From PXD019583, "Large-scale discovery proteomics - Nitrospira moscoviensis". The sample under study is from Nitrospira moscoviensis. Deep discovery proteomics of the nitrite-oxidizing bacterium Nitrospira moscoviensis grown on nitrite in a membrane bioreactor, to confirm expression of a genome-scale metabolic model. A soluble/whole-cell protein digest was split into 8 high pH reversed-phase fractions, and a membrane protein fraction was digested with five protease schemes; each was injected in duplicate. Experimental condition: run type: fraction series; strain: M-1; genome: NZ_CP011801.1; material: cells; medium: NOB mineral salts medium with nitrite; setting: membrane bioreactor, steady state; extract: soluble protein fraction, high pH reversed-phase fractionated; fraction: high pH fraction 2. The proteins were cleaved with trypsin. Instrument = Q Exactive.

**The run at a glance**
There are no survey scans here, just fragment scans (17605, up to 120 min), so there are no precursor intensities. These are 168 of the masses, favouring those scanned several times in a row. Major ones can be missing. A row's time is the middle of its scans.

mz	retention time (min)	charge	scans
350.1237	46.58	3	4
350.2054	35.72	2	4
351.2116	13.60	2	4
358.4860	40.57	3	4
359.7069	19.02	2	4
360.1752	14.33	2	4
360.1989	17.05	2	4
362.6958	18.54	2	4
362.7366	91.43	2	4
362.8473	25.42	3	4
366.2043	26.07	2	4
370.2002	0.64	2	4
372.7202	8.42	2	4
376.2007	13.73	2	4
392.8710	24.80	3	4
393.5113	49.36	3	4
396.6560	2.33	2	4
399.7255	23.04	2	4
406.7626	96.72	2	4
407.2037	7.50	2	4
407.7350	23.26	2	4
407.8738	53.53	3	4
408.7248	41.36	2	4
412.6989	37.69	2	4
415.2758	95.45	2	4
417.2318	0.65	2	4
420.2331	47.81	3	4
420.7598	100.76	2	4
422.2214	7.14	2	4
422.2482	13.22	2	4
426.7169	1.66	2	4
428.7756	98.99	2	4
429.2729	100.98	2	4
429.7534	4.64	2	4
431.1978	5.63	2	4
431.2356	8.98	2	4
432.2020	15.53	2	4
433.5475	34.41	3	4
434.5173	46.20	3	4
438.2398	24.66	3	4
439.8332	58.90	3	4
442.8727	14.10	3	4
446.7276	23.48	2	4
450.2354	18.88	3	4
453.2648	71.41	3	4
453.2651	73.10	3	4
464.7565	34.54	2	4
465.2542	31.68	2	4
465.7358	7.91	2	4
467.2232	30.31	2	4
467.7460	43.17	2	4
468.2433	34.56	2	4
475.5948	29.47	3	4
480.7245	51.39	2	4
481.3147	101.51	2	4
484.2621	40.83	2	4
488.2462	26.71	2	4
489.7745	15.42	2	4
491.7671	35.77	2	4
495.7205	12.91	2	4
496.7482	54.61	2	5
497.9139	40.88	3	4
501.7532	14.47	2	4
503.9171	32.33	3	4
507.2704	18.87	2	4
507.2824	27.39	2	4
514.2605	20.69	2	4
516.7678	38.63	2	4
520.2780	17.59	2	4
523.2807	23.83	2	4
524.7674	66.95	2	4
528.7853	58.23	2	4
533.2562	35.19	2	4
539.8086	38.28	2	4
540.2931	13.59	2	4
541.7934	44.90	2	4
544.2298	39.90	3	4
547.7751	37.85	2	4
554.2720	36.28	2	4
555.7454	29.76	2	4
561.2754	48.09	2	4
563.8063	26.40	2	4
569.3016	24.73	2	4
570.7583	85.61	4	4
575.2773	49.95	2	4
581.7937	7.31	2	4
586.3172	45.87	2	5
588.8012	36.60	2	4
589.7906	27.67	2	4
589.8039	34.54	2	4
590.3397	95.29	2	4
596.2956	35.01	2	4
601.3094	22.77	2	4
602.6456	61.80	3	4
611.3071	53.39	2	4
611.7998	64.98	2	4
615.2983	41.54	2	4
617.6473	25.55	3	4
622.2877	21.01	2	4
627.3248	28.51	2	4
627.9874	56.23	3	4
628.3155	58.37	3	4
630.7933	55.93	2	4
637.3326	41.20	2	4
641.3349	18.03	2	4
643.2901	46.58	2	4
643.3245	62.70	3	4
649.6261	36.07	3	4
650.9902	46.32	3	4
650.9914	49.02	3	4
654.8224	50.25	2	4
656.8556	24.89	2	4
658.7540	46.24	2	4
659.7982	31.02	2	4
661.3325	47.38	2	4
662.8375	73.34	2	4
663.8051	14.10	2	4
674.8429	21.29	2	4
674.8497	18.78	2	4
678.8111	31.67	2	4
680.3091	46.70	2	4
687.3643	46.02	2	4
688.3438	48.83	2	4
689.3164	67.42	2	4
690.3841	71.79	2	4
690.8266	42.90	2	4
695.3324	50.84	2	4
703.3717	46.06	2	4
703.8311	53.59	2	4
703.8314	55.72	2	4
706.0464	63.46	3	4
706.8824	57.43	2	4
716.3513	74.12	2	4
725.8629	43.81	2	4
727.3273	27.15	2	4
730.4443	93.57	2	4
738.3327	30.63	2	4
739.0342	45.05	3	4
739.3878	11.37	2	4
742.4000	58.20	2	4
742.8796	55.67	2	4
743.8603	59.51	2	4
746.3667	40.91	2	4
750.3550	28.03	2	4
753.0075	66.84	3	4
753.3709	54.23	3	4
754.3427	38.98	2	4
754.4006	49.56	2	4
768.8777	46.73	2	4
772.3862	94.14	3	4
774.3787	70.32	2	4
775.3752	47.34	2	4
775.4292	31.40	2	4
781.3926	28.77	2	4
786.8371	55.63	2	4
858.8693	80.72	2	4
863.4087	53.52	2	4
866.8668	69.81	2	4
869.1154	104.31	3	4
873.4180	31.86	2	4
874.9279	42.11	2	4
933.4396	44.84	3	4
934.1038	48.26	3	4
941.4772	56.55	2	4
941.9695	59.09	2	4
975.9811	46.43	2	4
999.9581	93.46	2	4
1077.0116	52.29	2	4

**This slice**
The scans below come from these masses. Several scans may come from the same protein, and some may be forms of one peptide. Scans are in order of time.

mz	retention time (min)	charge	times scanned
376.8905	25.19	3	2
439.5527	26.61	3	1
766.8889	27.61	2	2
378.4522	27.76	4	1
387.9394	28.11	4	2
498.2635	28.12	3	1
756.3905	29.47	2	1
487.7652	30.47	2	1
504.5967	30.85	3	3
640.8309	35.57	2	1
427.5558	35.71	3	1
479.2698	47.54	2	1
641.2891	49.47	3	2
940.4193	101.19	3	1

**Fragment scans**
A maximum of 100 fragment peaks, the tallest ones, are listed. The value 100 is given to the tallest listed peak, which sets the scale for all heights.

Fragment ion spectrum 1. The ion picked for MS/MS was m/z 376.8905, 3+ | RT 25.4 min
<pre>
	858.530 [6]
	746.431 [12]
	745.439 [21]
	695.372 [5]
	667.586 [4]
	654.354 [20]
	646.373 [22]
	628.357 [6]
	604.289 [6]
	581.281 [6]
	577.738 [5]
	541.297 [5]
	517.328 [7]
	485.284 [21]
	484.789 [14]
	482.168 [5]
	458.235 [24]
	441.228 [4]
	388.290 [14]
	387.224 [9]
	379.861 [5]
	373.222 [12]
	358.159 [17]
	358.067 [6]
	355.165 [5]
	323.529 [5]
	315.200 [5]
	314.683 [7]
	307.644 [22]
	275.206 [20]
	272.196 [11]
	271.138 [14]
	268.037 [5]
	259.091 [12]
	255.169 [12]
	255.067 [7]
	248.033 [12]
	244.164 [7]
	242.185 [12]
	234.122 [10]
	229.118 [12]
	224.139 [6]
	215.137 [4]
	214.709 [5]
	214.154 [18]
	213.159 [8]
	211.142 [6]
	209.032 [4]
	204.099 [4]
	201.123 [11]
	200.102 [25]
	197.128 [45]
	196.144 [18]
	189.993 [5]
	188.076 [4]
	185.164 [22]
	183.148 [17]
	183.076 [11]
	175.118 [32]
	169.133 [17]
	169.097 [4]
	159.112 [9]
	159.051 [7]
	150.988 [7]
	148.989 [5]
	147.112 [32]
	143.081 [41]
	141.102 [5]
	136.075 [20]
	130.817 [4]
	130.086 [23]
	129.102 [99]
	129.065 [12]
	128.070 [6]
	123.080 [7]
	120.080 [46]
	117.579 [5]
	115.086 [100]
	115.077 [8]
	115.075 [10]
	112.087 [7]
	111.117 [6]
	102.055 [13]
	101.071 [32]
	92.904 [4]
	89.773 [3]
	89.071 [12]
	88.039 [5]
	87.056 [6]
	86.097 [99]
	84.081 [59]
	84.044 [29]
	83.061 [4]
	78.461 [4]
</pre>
Top hit: AAQIVEELKK
Match confidence: firm, 99%
Alternatives: none in contention
Marked peaks: 84.044 (imm E-H2O), 84.081 (imm K-NH3), 86.097 (imm L/I), 101.071 (imm Q), 102.055 (imm E), 115.086 (a2), 129.102 (y1-H2O), 130.086 (y1-NH3), 143.081 (b2), 147.112 (y1), 271.138 (b3), 275.206 (y2), 314.683 (y5-H2O^2+), 358.159 (internal VEE), 373.222 (y6^2+), 388.290 (y3), 484.789 (y8-H2O^2+), 485.284 (y8-NH3^2+), 517.328 (y4), 628.357 (y5-H2O), 646.373 (y5), 745.439 (y6), 858.530 (y7)

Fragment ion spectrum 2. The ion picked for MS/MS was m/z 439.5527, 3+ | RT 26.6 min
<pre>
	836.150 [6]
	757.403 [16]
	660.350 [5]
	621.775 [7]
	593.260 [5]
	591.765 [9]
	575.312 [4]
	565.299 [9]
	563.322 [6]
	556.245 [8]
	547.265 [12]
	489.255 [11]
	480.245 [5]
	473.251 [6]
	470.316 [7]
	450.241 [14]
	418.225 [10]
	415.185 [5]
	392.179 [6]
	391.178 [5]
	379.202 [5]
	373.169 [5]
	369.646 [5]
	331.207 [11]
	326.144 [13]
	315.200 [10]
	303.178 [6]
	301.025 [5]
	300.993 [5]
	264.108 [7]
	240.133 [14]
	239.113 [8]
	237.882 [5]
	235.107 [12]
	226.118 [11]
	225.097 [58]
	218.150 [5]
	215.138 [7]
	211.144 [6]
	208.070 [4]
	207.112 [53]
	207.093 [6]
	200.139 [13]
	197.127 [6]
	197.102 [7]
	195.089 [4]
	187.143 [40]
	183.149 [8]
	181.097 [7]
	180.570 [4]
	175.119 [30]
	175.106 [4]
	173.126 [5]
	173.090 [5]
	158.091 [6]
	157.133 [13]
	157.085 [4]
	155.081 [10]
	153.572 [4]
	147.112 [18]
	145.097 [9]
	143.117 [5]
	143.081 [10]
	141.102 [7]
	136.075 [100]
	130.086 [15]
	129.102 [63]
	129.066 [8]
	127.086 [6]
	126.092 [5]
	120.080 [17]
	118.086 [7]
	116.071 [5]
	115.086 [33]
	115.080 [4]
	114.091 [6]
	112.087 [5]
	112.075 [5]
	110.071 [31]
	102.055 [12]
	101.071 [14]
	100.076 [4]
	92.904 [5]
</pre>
Top hit: AYSHTPLEKDGV
Match confidence: firm, 99%
Alternatives: none in contention
Marked peaks: 100.076 (y1-H2O), 102.055 (imm E), 110.071 (imm H), 118.086 (y1), 136.075 (imm Y), 175.106 (y2), 207.112 (a2), 235.107 (b2), 326.144 (internal SHT), 373.169 (internal EKD), 379.202 (y7^2+), 418.225 (y4), 489.255 (y9-H2O^2+), 547.265 (y5), 591.765 (b11-NH3^2+), 660.350 (y6), 757.403 (y7)

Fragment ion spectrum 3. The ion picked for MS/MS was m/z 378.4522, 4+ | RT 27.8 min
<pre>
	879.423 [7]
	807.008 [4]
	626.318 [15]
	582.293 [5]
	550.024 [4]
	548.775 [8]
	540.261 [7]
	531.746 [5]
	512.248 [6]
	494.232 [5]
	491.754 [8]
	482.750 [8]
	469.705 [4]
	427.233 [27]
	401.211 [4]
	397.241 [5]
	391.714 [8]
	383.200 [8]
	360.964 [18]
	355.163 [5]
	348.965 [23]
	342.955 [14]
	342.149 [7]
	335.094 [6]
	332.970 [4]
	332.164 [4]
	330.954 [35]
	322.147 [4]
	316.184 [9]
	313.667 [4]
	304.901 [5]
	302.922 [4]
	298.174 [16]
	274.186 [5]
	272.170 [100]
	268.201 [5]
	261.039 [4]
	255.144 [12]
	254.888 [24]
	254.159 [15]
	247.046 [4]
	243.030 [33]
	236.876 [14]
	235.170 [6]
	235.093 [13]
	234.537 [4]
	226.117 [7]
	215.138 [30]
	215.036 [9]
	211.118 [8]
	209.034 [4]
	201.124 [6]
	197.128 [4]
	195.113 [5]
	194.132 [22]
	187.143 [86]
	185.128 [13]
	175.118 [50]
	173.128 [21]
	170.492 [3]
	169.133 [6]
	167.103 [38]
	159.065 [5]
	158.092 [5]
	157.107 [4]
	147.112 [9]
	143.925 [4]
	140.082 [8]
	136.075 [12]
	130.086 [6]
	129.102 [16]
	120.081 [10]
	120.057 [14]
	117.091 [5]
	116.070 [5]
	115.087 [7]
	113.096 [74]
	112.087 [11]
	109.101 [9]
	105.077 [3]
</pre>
Top hit: TLTVNEARPQEPR
Match confidence: firm, 99%
Alternatives: none in contention
Marked peaks: 112.087 (imm R-NH3), 157.107 (y1-H2O), 158.092 (y1-NH3), 175.118 (y1), 187.143 (a2), 197.128 (b2-H2O), 215.138 (b2), 254.159 (y2-H2O), 255.144 (y2-NH3), 272.170 (y2), 298.174 (b3-H2O), 313.667 (y5^2+), 316.184 (b3), 383.200 (y3-H2O), 391.714 (y6^2+), 397.241 (b4-H2O), 401.211 (y3), 427.233 (y7^2+), 482.750 (y8-H2O^2+), 491.754 (y8^2+), 512.248 (y4-NH3), 540.261 (y9-NH3^2+), 548.775 (y9^2+), 626.318 (y5)

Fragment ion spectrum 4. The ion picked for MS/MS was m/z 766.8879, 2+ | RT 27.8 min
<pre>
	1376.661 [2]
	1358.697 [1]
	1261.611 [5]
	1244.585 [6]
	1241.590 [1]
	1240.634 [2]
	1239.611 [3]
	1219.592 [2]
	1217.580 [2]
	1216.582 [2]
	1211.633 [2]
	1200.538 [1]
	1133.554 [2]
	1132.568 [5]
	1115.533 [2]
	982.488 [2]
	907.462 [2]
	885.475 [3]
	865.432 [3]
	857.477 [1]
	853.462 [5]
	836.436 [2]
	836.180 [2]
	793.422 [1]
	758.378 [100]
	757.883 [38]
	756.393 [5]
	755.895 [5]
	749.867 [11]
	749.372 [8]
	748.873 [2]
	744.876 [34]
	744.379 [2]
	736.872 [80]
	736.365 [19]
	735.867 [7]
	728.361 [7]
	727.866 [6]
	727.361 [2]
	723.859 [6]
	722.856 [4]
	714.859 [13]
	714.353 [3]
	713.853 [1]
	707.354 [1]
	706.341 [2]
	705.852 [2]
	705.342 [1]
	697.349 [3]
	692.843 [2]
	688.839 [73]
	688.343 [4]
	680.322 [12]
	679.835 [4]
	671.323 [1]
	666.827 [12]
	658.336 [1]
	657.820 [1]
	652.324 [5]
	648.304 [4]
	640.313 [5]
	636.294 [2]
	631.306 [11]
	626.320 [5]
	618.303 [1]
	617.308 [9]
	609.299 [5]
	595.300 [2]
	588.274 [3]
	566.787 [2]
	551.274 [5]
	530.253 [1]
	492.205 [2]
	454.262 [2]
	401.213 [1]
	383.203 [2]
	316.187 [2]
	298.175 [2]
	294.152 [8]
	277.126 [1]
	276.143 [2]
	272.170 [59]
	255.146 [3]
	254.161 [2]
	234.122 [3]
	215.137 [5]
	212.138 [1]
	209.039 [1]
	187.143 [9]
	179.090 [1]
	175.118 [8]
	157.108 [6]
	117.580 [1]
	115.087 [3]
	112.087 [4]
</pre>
Top hit: no peptide assigned

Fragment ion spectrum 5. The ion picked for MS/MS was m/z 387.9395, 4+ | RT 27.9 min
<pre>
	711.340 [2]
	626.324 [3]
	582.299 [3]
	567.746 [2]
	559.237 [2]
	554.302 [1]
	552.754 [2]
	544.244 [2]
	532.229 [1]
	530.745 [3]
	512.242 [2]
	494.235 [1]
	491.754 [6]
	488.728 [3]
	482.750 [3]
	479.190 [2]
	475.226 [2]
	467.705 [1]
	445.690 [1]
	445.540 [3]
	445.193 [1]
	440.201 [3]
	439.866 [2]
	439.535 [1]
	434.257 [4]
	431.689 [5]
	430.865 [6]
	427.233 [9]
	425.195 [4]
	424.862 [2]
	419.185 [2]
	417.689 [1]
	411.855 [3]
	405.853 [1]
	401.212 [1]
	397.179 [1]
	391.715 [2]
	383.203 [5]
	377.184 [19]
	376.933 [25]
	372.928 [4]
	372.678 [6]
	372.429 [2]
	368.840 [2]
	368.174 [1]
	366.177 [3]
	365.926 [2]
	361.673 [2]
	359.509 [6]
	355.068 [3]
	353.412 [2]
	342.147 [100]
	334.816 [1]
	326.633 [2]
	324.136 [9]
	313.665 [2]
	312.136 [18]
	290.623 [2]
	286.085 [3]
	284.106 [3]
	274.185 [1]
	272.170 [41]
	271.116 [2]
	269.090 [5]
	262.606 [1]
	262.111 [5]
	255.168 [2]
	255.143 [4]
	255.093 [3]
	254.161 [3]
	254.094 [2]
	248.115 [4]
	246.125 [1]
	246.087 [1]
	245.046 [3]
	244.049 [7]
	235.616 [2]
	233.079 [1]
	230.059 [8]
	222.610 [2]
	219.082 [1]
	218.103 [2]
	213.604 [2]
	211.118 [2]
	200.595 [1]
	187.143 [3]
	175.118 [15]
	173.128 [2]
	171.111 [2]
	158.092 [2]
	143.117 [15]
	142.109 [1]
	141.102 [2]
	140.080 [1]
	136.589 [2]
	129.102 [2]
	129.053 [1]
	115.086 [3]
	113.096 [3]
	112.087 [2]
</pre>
Against scan 3, the neutral mass is about 37.95 Da heavier. Shared peaks include scan 3's y1, y2, y3, y5, y5^2+, y6^2+ and y7^2+. Moved by the same mass, divided by the ion's charge: that scan's y9^2+ to 567.746.
Top hit: TLTVNEARPQEPR + a calcium ion in place of two protons (+37.947 Da) (site open)
Match confidence: good, 90%
Alternatives: none in contention
Marked peaks: 112.087 (imm R-NH3), 136.589 (y2^2+), 158.092 (y1-NH3), 175.118 (y1), 187.143 (a2), 254.161 (y2-H2O), 255.143 (y2-NH3), 272.170 (y2), 313.665 (y5^2+), 383.203 (y3-H2O), 391.715 (y6^2+), 401.212 (y3), 411.855 (y10^3+), 427.233 (y7^2+), 445.540 (y11^3+), 512.242 (y4-NH3), 559.237 (y9-NH3^2+), 567.746 (y9^2+), 626.324 (y5)

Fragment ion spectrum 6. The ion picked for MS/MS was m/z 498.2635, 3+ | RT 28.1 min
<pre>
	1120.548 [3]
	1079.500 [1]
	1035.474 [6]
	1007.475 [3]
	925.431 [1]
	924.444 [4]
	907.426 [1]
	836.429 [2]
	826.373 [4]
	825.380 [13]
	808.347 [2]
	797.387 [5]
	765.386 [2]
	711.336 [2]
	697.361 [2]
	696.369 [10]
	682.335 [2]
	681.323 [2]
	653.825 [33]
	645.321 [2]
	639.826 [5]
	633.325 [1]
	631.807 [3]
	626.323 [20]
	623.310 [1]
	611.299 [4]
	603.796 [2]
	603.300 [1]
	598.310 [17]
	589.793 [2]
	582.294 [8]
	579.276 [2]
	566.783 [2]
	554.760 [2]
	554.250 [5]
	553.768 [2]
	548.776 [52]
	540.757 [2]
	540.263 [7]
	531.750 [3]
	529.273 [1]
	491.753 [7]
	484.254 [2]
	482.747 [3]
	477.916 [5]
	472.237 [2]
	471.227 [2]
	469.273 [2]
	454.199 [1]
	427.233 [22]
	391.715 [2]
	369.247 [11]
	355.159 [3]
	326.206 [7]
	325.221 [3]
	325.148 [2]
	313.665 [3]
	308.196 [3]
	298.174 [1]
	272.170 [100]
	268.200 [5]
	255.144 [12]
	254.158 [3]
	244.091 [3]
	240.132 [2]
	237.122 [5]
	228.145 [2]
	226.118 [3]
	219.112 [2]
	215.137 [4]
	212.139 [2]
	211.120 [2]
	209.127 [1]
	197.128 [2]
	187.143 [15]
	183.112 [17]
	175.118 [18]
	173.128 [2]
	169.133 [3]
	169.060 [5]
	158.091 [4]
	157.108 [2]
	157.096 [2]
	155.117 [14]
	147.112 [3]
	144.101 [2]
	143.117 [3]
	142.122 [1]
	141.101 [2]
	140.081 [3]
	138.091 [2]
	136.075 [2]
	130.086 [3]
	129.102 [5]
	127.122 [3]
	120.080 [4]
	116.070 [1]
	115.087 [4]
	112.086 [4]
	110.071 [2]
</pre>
Relative to scan 3, the neutral mass is about 18.01 Da lighter. Recurring here: that scan's y1, y2, y5, y5^2+, y6^2+, y7^2+, y8^2+ and y9^2+. Moved by the same mass: that scan's b3 to 298.174.
Top hit: TLT(-h2o)VNEARPQEPR
Match confidence: good, 90%
Alternatives: none in contention
Marked peaks: 112.086 (imm R-NH3), 155.117 (internal T(-h2o)V-CO), 157.108 (y1-H2O), 158.091 (y1-NH3), 175.118 (y1), 183.112 (internal T(-h2o)V), 187.143 (a2), 197.128 (b2-H2O), 215.137 (b2), 226.118 (internal PQ), 228.145 (internal AR), 244.091 (internal NE), 254.158 (y2-H2O), 255.144 (y2-NH3), 272.170 (y2), 298.174 (b3), 313.665 (y5^2+), 355.159 (internal PQE), 391.715 (y6^2+), 427.233 (y7^2+), 471.227 (internal NEAR), 482.747 (y8-H2O^2+), 491.753 (y8^2+), 529.273 (y4), 540.263 (y9-NH3^2+), 548.776 (y9^2+), 589.793 (y10-NH3^2+), 598.310 (y10^2+), 626.323 (y5), 639.826 (y11^2+), 696.369 (y12^2+), 836.429 (y7-NH3)

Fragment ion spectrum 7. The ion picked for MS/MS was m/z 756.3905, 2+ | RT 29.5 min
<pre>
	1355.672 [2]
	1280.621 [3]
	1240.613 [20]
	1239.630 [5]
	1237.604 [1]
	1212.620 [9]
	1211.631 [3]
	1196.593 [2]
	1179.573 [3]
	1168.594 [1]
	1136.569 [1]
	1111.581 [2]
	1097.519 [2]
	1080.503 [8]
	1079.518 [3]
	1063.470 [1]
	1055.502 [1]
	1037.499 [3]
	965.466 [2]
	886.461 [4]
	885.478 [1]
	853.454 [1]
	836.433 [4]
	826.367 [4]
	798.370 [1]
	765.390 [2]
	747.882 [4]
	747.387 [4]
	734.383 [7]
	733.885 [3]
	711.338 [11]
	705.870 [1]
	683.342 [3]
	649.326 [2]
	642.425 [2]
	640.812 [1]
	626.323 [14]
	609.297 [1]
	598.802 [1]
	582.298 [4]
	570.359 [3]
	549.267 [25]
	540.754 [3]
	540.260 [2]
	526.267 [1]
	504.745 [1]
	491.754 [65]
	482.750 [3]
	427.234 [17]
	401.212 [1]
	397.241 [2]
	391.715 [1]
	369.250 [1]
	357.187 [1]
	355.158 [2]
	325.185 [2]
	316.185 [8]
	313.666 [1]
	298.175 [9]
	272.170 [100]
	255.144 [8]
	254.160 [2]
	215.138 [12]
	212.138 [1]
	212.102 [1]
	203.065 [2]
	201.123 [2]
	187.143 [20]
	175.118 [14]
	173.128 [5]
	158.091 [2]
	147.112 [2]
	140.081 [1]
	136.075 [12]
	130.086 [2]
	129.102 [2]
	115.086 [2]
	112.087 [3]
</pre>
Against scan 3, this peptide measures about 0.99 Da heavier. Shared peaks include that scan's b3, y1, y2, y3, y5, y6^2+, y7^2+ and y8^2+. Moved by the same mass, divided by the ion's charge: scan 3's y9^2+ to 549.267.
Top hit: TLTVN(deam)EARPQEPR
Match confidence: firm, 99%
Alternatives: none in contention
Marked peaks: 112.087 (imm R-NH3), 158.091 (y1-NH3), 173.128 (internal TV-CO), 175.118 (y1), 187.143 (a2), 201.123 (internal TV), 215.138 (b2), 254.160 (y2-H2O), 255.144 (y2-NH3), 272.170 (y2), 298.175 (b3-H2O), 316.185 (b3), 355.158 (internal PQE), 357.187 (internal EAR), 391.715 (y6^2+), 397.241 (b4-H2O), 401.212 (y3), 427.234 (y7^2+), 482.750 (y8-H2O^2+), 491.754 (y8^2+), 540.260 (y9-H2O^2+), 540.754 (y9-NH3^2+), 549.267 (y9^2+), 598.802 (y10^2+), 609.297 (y5-NH3), 626.323 (y5), 640.812 (y11-NH3^2+), 649.326 (y11^2+), 705.870 (y12^2+), 747.387 (p-H2O^2+), 747.882 (p-NH3^2+), 765.390 (y6-NH3), 836.433 (y7-NH3), 853.454 (y7), 886.461 (b8), 965.466 (y8-NH3), 1079.518 (y9-H2O), 1080.503 (y9-NH3), 1097.519 (y9), 1179.573 (y10-NH3), 1196.593 (y10), 1212.620 (a11), 1240.613 (b11), 1280.621 (y11-NH3)

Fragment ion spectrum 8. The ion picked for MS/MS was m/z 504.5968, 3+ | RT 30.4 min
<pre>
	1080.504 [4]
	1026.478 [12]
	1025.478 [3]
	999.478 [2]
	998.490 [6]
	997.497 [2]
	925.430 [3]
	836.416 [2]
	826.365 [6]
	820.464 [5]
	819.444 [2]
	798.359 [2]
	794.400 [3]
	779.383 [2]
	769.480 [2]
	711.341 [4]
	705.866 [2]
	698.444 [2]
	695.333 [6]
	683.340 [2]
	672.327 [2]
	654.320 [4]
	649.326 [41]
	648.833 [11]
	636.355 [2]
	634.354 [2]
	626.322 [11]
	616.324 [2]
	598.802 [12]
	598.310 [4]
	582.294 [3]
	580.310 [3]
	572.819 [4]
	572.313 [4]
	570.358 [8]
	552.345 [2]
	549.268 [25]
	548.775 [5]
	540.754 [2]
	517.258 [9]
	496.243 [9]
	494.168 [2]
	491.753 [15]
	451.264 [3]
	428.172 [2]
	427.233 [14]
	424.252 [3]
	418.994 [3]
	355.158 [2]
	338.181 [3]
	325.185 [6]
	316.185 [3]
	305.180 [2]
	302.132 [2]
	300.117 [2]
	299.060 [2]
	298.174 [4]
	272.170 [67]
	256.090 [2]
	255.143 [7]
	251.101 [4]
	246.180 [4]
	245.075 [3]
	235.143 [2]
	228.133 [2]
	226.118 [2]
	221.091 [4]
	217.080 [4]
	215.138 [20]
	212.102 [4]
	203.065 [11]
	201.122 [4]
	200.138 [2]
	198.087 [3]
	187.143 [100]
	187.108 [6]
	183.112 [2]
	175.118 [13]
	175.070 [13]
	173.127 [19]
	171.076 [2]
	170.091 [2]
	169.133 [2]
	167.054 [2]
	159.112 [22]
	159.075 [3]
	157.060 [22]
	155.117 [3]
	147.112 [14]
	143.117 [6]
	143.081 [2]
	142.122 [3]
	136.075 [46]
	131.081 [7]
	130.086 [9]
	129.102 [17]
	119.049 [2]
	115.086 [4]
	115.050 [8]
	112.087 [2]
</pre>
Same neutral mass as scan 7, at another charge. Shared peaks include scan 7's y2, y5, y7^2+, y8^2+, y9^2+, y10^2+, y11^2+ and y12^2+.
Top hit: TLTVN(deam)EARPQEPR
Match confidence: firm, 99%
Alternatives: none in contention
Marked peaks: 112.087 (imm R-NH3), 173.127 (internal TV-CO), 175.118 (y1), 183.112 (internal TV-H2O), 187.143 (a2), 201.122 (internal TV), 215.138 (b2), 217.080 (internal N(deam)E-CO), 226.118 (internal PQ), 245.075 (internal N(deam)E), 255.143 (y2-NH3), 272.170 (y2), 298.174 (b3-H2O), 316.185 (b3), 355.158 (internal PQE), 427.233 (y7^2+), 491.753 (y8^2+), 540.754 (y9-NH3^2+), 549.268 (y9^2+), 598.802 (y10^2+), 626.322 (y5), 649.326 (y11^2+), 705.866 (y12^2+), 1080.504 (y9-NH3)

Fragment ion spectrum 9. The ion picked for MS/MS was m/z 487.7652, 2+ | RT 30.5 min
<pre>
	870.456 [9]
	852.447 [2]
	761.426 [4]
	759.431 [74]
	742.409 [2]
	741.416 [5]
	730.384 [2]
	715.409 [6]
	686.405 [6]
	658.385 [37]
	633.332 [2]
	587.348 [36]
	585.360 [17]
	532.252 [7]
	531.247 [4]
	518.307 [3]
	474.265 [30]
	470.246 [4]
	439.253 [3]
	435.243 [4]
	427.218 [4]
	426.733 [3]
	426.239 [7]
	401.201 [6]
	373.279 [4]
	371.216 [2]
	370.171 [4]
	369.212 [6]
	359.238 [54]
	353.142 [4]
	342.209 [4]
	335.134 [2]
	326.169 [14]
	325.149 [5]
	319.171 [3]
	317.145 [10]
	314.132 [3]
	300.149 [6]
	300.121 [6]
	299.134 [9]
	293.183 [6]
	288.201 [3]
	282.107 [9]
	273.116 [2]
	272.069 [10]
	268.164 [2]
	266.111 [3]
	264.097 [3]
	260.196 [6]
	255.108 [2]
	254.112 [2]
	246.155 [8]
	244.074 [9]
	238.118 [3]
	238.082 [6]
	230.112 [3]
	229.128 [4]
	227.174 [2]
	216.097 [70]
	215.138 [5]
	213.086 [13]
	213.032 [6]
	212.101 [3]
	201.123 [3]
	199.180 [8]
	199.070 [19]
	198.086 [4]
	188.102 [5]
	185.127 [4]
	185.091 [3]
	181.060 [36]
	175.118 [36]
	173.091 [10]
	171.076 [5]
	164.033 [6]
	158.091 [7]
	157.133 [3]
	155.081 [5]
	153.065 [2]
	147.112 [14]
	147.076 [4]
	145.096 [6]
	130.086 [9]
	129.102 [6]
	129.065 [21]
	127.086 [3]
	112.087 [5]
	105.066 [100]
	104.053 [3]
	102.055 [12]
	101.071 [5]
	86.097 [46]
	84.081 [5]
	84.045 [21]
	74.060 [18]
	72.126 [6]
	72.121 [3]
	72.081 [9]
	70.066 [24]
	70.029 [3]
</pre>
Top hit: SQTALDLAR
Match confidence: firm, 99%
Alternatives: none in contention
Marked peaks: 74.060 (imm T), 84.045 (imm Q-NH3), 86.097 (imm L/I), 101.071 (imm Q), 112.087 (imm R-NH3), 145.096 (internal TA-CO), 155.081 (internal TA-H2O), 157.133 (internal AL-CO), 158.091 (y1-NH3), 173.091 (internal TA), 175.118 (y1), 185.127 (internal AL), 188.102 (a2), 198.086 (b2-H2O), 199.070 (b2-NH3), 212.101 (internal QT-H2O), 216.097 (b2), 229.128 (y2-NH3), 230.112 (internal QT), 246.155 (y2), 299.134 (b3-H2O), 300.121 (b3-NH3), 317.145 (b3), 342.209 (y3-NH3), 359.238 (y3), 370.171 (b4-H2O), 371.216 (y7-H2O^2+), 401.201 (internal TALD), 435.243 (y8-H2O^2+), 474.265 (y4), 587.348 (y5), 658.385 (y6), 741.416 (y7-H2O), 742.409 (y7-NH3), 759.431 (y7), 870.456 (y8-NH3)

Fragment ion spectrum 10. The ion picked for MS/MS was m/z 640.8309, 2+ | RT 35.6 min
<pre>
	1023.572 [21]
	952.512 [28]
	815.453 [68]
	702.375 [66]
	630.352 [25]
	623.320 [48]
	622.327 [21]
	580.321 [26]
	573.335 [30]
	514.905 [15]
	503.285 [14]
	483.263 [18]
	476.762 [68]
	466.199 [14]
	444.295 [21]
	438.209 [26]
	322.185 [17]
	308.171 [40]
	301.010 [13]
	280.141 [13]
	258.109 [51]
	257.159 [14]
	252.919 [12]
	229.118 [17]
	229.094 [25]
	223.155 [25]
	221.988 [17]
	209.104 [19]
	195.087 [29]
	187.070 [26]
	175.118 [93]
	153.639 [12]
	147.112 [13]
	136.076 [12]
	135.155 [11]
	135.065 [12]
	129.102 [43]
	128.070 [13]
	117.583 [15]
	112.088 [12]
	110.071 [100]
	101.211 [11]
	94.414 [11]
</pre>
Top hit: ADAAHIEEAVVR
Match confidence: firm, 99%
Alternatives: none in contention
Marked peaks: 110.071 (imm H), 112.088 (imm R-NH3), 175.118 (y1), 187.070 (b2), 209.104 (internal AH), 257.159 (y2-NH3), 258.109 (b3), 280.141 (internal AAH), 322.185 (internal AHI), 438.209 (a5), 444.295 (y4), 466.199 (b5), 476.762 (y8^2+), 503.285 (y9-H2O^2+), 573.335 (y5), 702.375 (y6), 815.453 (y7), 952.512 (y8), 1023.572 (y9)

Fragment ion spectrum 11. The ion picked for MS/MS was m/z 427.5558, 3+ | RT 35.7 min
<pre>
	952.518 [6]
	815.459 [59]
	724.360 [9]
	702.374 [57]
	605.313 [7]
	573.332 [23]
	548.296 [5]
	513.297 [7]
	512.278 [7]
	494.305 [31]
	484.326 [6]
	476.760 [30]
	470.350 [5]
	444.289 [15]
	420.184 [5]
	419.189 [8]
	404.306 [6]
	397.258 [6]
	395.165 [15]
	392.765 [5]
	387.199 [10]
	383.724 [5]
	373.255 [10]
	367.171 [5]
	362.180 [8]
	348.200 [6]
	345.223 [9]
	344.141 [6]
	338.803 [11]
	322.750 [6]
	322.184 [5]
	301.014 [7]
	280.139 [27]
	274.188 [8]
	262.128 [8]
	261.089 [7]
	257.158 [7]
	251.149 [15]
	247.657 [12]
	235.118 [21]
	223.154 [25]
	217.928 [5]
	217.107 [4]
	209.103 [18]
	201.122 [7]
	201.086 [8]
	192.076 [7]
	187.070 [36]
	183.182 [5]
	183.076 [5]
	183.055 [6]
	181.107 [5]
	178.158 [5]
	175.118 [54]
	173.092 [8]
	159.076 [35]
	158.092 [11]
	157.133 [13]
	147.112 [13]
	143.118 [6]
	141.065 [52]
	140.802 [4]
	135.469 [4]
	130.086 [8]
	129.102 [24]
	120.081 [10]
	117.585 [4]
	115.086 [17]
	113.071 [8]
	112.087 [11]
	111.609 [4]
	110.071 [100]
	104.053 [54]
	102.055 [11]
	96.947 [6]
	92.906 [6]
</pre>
The same neutral mass as scan 10, in a different charge state and at about the same time. The peaks in common include that scan's b2, y1, y4, y5, y6, y7, y8 and y8^2+.
Top hit: ADAAHIEEAVVR
Match confidence: firm, 99%
Alternatives: none in contention
Marked peaks: 102.055 (imm E), 110.071 (imm H), 112.087 (imm R-NH3), 158.092 (y1-NH3), 159.076 (a2), 173.092 (internal EA-CO), 175.118 (y1), 181.107 (internal AH-CO), 183.076 (internal EA-H2O), 187.070 (b2), 201.086 (internal EA), 209.103 (internal AH), 223.154 (internal HI-CO), 251.149 (internal HI), 257.158 (y2-NH3), 274.188 (y2), 280.139 (internal AAH), 322.184 (internal AHI), 373.255 (y3), 395.165 (internal DAAH), 419.189 (b8^2+), 444.289 (y4), 476.760 (y8^2+), 512.278 (y9^2+), 573.332 (y5), 605.313 (y11^2+), 702.374 (y6), 815.459 (y7), 952.518 (y8)

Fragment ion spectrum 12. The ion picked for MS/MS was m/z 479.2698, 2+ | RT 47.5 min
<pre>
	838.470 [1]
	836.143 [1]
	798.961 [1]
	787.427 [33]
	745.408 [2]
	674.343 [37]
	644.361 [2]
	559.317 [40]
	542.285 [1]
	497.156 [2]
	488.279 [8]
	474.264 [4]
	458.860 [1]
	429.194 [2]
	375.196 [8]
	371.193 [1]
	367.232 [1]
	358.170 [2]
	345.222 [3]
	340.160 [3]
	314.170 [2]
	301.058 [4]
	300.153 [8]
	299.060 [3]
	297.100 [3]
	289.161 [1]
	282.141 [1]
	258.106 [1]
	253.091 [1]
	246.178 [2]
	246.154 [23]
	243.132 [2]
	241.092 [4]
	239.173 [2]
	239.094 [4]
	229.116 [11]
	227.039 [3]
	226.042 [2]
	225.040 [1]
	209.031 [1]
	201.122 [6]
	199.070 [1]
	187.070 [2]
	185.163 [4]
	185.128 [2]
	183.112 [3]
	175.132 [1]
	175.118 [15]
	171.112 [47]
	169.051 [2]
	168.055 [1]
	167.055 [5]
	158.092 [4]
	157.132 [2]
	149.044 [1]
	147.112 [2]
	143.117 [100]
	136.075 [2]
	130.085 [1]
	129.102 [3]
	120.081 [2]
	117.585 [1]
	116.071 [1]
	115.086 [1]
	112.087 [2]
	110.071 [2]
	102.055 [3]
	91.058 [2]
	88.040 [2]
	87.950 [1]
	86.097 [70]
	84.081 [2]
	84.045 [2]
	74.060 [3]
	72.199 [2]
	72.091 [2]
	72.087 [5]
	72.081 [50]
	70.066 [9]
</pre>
Top hit: AVLDALEAR
Match confidence: firm, 99%
Alternatives: none in contention
Marked peaks: 72.081 (imm V), 84.045 (imm E-H2O), 86.097 (imm L/I), 88.040 (imm D), 102.055 (imm E), 112.087 (imm R-NH3), 143.117 (a2), 157.132 (internal AL-CO), 158.092 (y1-NH3), 171.112 (b2), 175.118 (y1), 185.128 (internal AL), 187.070 (internal DA), 201.122 (internal LD-CO), 229.116 (internal LD), 243.132 (internal LE), 246.154 (y2), 300.153 (internal LDA), 314.170 (internal ALE), 358.170 (y3-NH3), 375.196 (y3), 429.194 (internal DALE), 488.279 (y4), 542.285 (y5-NH3), 559.317 (y5), 674.343 (y6), 787.427 (y7)

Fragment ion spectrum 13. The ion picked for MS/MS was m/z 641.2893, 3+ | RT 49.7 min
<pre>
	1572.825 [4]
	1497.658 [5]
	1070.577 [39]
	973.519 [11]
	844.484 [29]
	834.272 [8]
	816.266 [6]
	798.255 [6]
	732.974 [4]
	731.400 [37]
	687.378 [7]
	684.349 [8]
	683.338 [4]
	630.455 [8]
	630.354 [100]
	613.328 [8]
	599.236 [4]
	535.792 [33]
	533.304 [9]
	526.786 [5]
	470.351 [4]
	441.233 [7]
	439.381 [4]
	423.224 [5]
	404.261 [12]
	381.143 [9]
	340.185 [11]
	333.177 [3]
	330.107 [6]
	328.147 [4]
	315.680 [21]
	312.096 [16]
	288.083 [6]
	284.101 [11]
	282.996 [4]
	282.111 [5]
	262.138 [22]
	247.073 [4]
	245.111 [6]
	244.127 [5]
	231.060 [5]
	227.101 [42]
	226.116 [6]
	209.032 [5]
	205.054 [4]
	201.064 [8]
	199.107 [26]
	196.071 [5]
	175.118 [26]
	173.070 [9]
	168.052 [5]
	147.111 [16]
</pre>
Top hit: no reliable match

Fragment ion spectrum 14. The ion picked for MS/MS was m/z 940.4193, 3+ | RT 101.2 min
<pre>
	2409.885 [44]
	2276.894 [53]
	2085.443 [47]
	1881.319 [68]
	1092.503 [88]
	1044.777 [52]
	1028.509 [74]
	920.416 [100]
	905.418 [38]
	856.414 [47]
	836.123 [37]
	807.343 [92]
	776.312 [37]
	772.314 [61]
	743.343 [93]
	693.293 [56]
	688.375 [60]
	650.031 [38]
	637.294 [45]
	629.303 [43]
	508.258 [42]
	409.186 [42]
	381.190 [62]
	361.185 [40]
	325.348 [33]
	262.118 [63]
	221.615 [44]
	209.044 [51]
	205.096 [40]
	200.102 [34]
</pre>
Top hit: GFGFVEMSSDSEAQAAITALNGAEM(ox)GGR
Match confidence: good, 90%
Alternatives: none in contention
Marked peaks: 205.096 (b2), 262.118 (b3), 381.190 (a4), 409.186 (b4), 508.258 (b5), 637.294 (b6), 693.293 (y7), 743.343 (y8-CH4SO), 807.343 (y8), 920.416 (y9), 1028.509 (y11-CH4SO), 1092.503 (y11)

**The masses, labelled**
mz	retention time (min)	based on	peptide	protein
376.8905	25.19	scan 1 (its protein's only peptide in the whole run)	AAQIVEELKK	nuoF (rests on one peptide)
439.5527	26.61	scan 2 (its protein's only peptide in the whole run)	AYSHTPLEKDGV	pucG (rests on one peptide)
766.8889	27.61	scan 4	unassigned	-
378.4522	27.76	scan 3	TLTVNEARPQEPR	rbpA
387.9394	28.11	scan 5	TLTVNEARPQEPR with a calcium ion in place of two protons (+37.947 Da); the site is not settled	rbpA
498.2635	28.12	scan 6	TLT(-h2o)VNEARPQEPR	rbpA
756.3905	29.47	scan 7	TLTVN(deam)EARPQEPR	rbpA
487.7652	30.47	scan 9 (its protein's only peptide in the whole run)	SQTALDLAR	cobU (rests on one peptide)
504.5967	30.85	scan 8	TLTVN(deam)EARPQEPR	rbpA
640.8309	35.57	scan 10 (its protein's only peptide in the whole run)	ADAAHIEEAVVR	truB (rests on one peptide)
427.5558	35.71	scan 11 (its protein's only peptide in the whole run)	ADAAHIEEAVVR	truB (rests on one peptide)
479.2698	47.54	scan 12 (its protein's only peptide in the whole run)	AVLDALEAR	MoaD/ThiS family protein (A0A0K2G8F9) (rests on one peptide)
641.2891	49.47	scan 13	unassigned	-
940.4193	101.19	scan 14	GFGFVEMSSDSEAQAAITALNGAEM(ox)GGR	a variant or close relative of rbpA

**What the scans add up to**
- Scans 3, 5, 6, 7, 8 and 14: 2 peptides of Putative RNA-binding protein RbpA (rbpA, A0A0K2GGK5) or of its close relatives.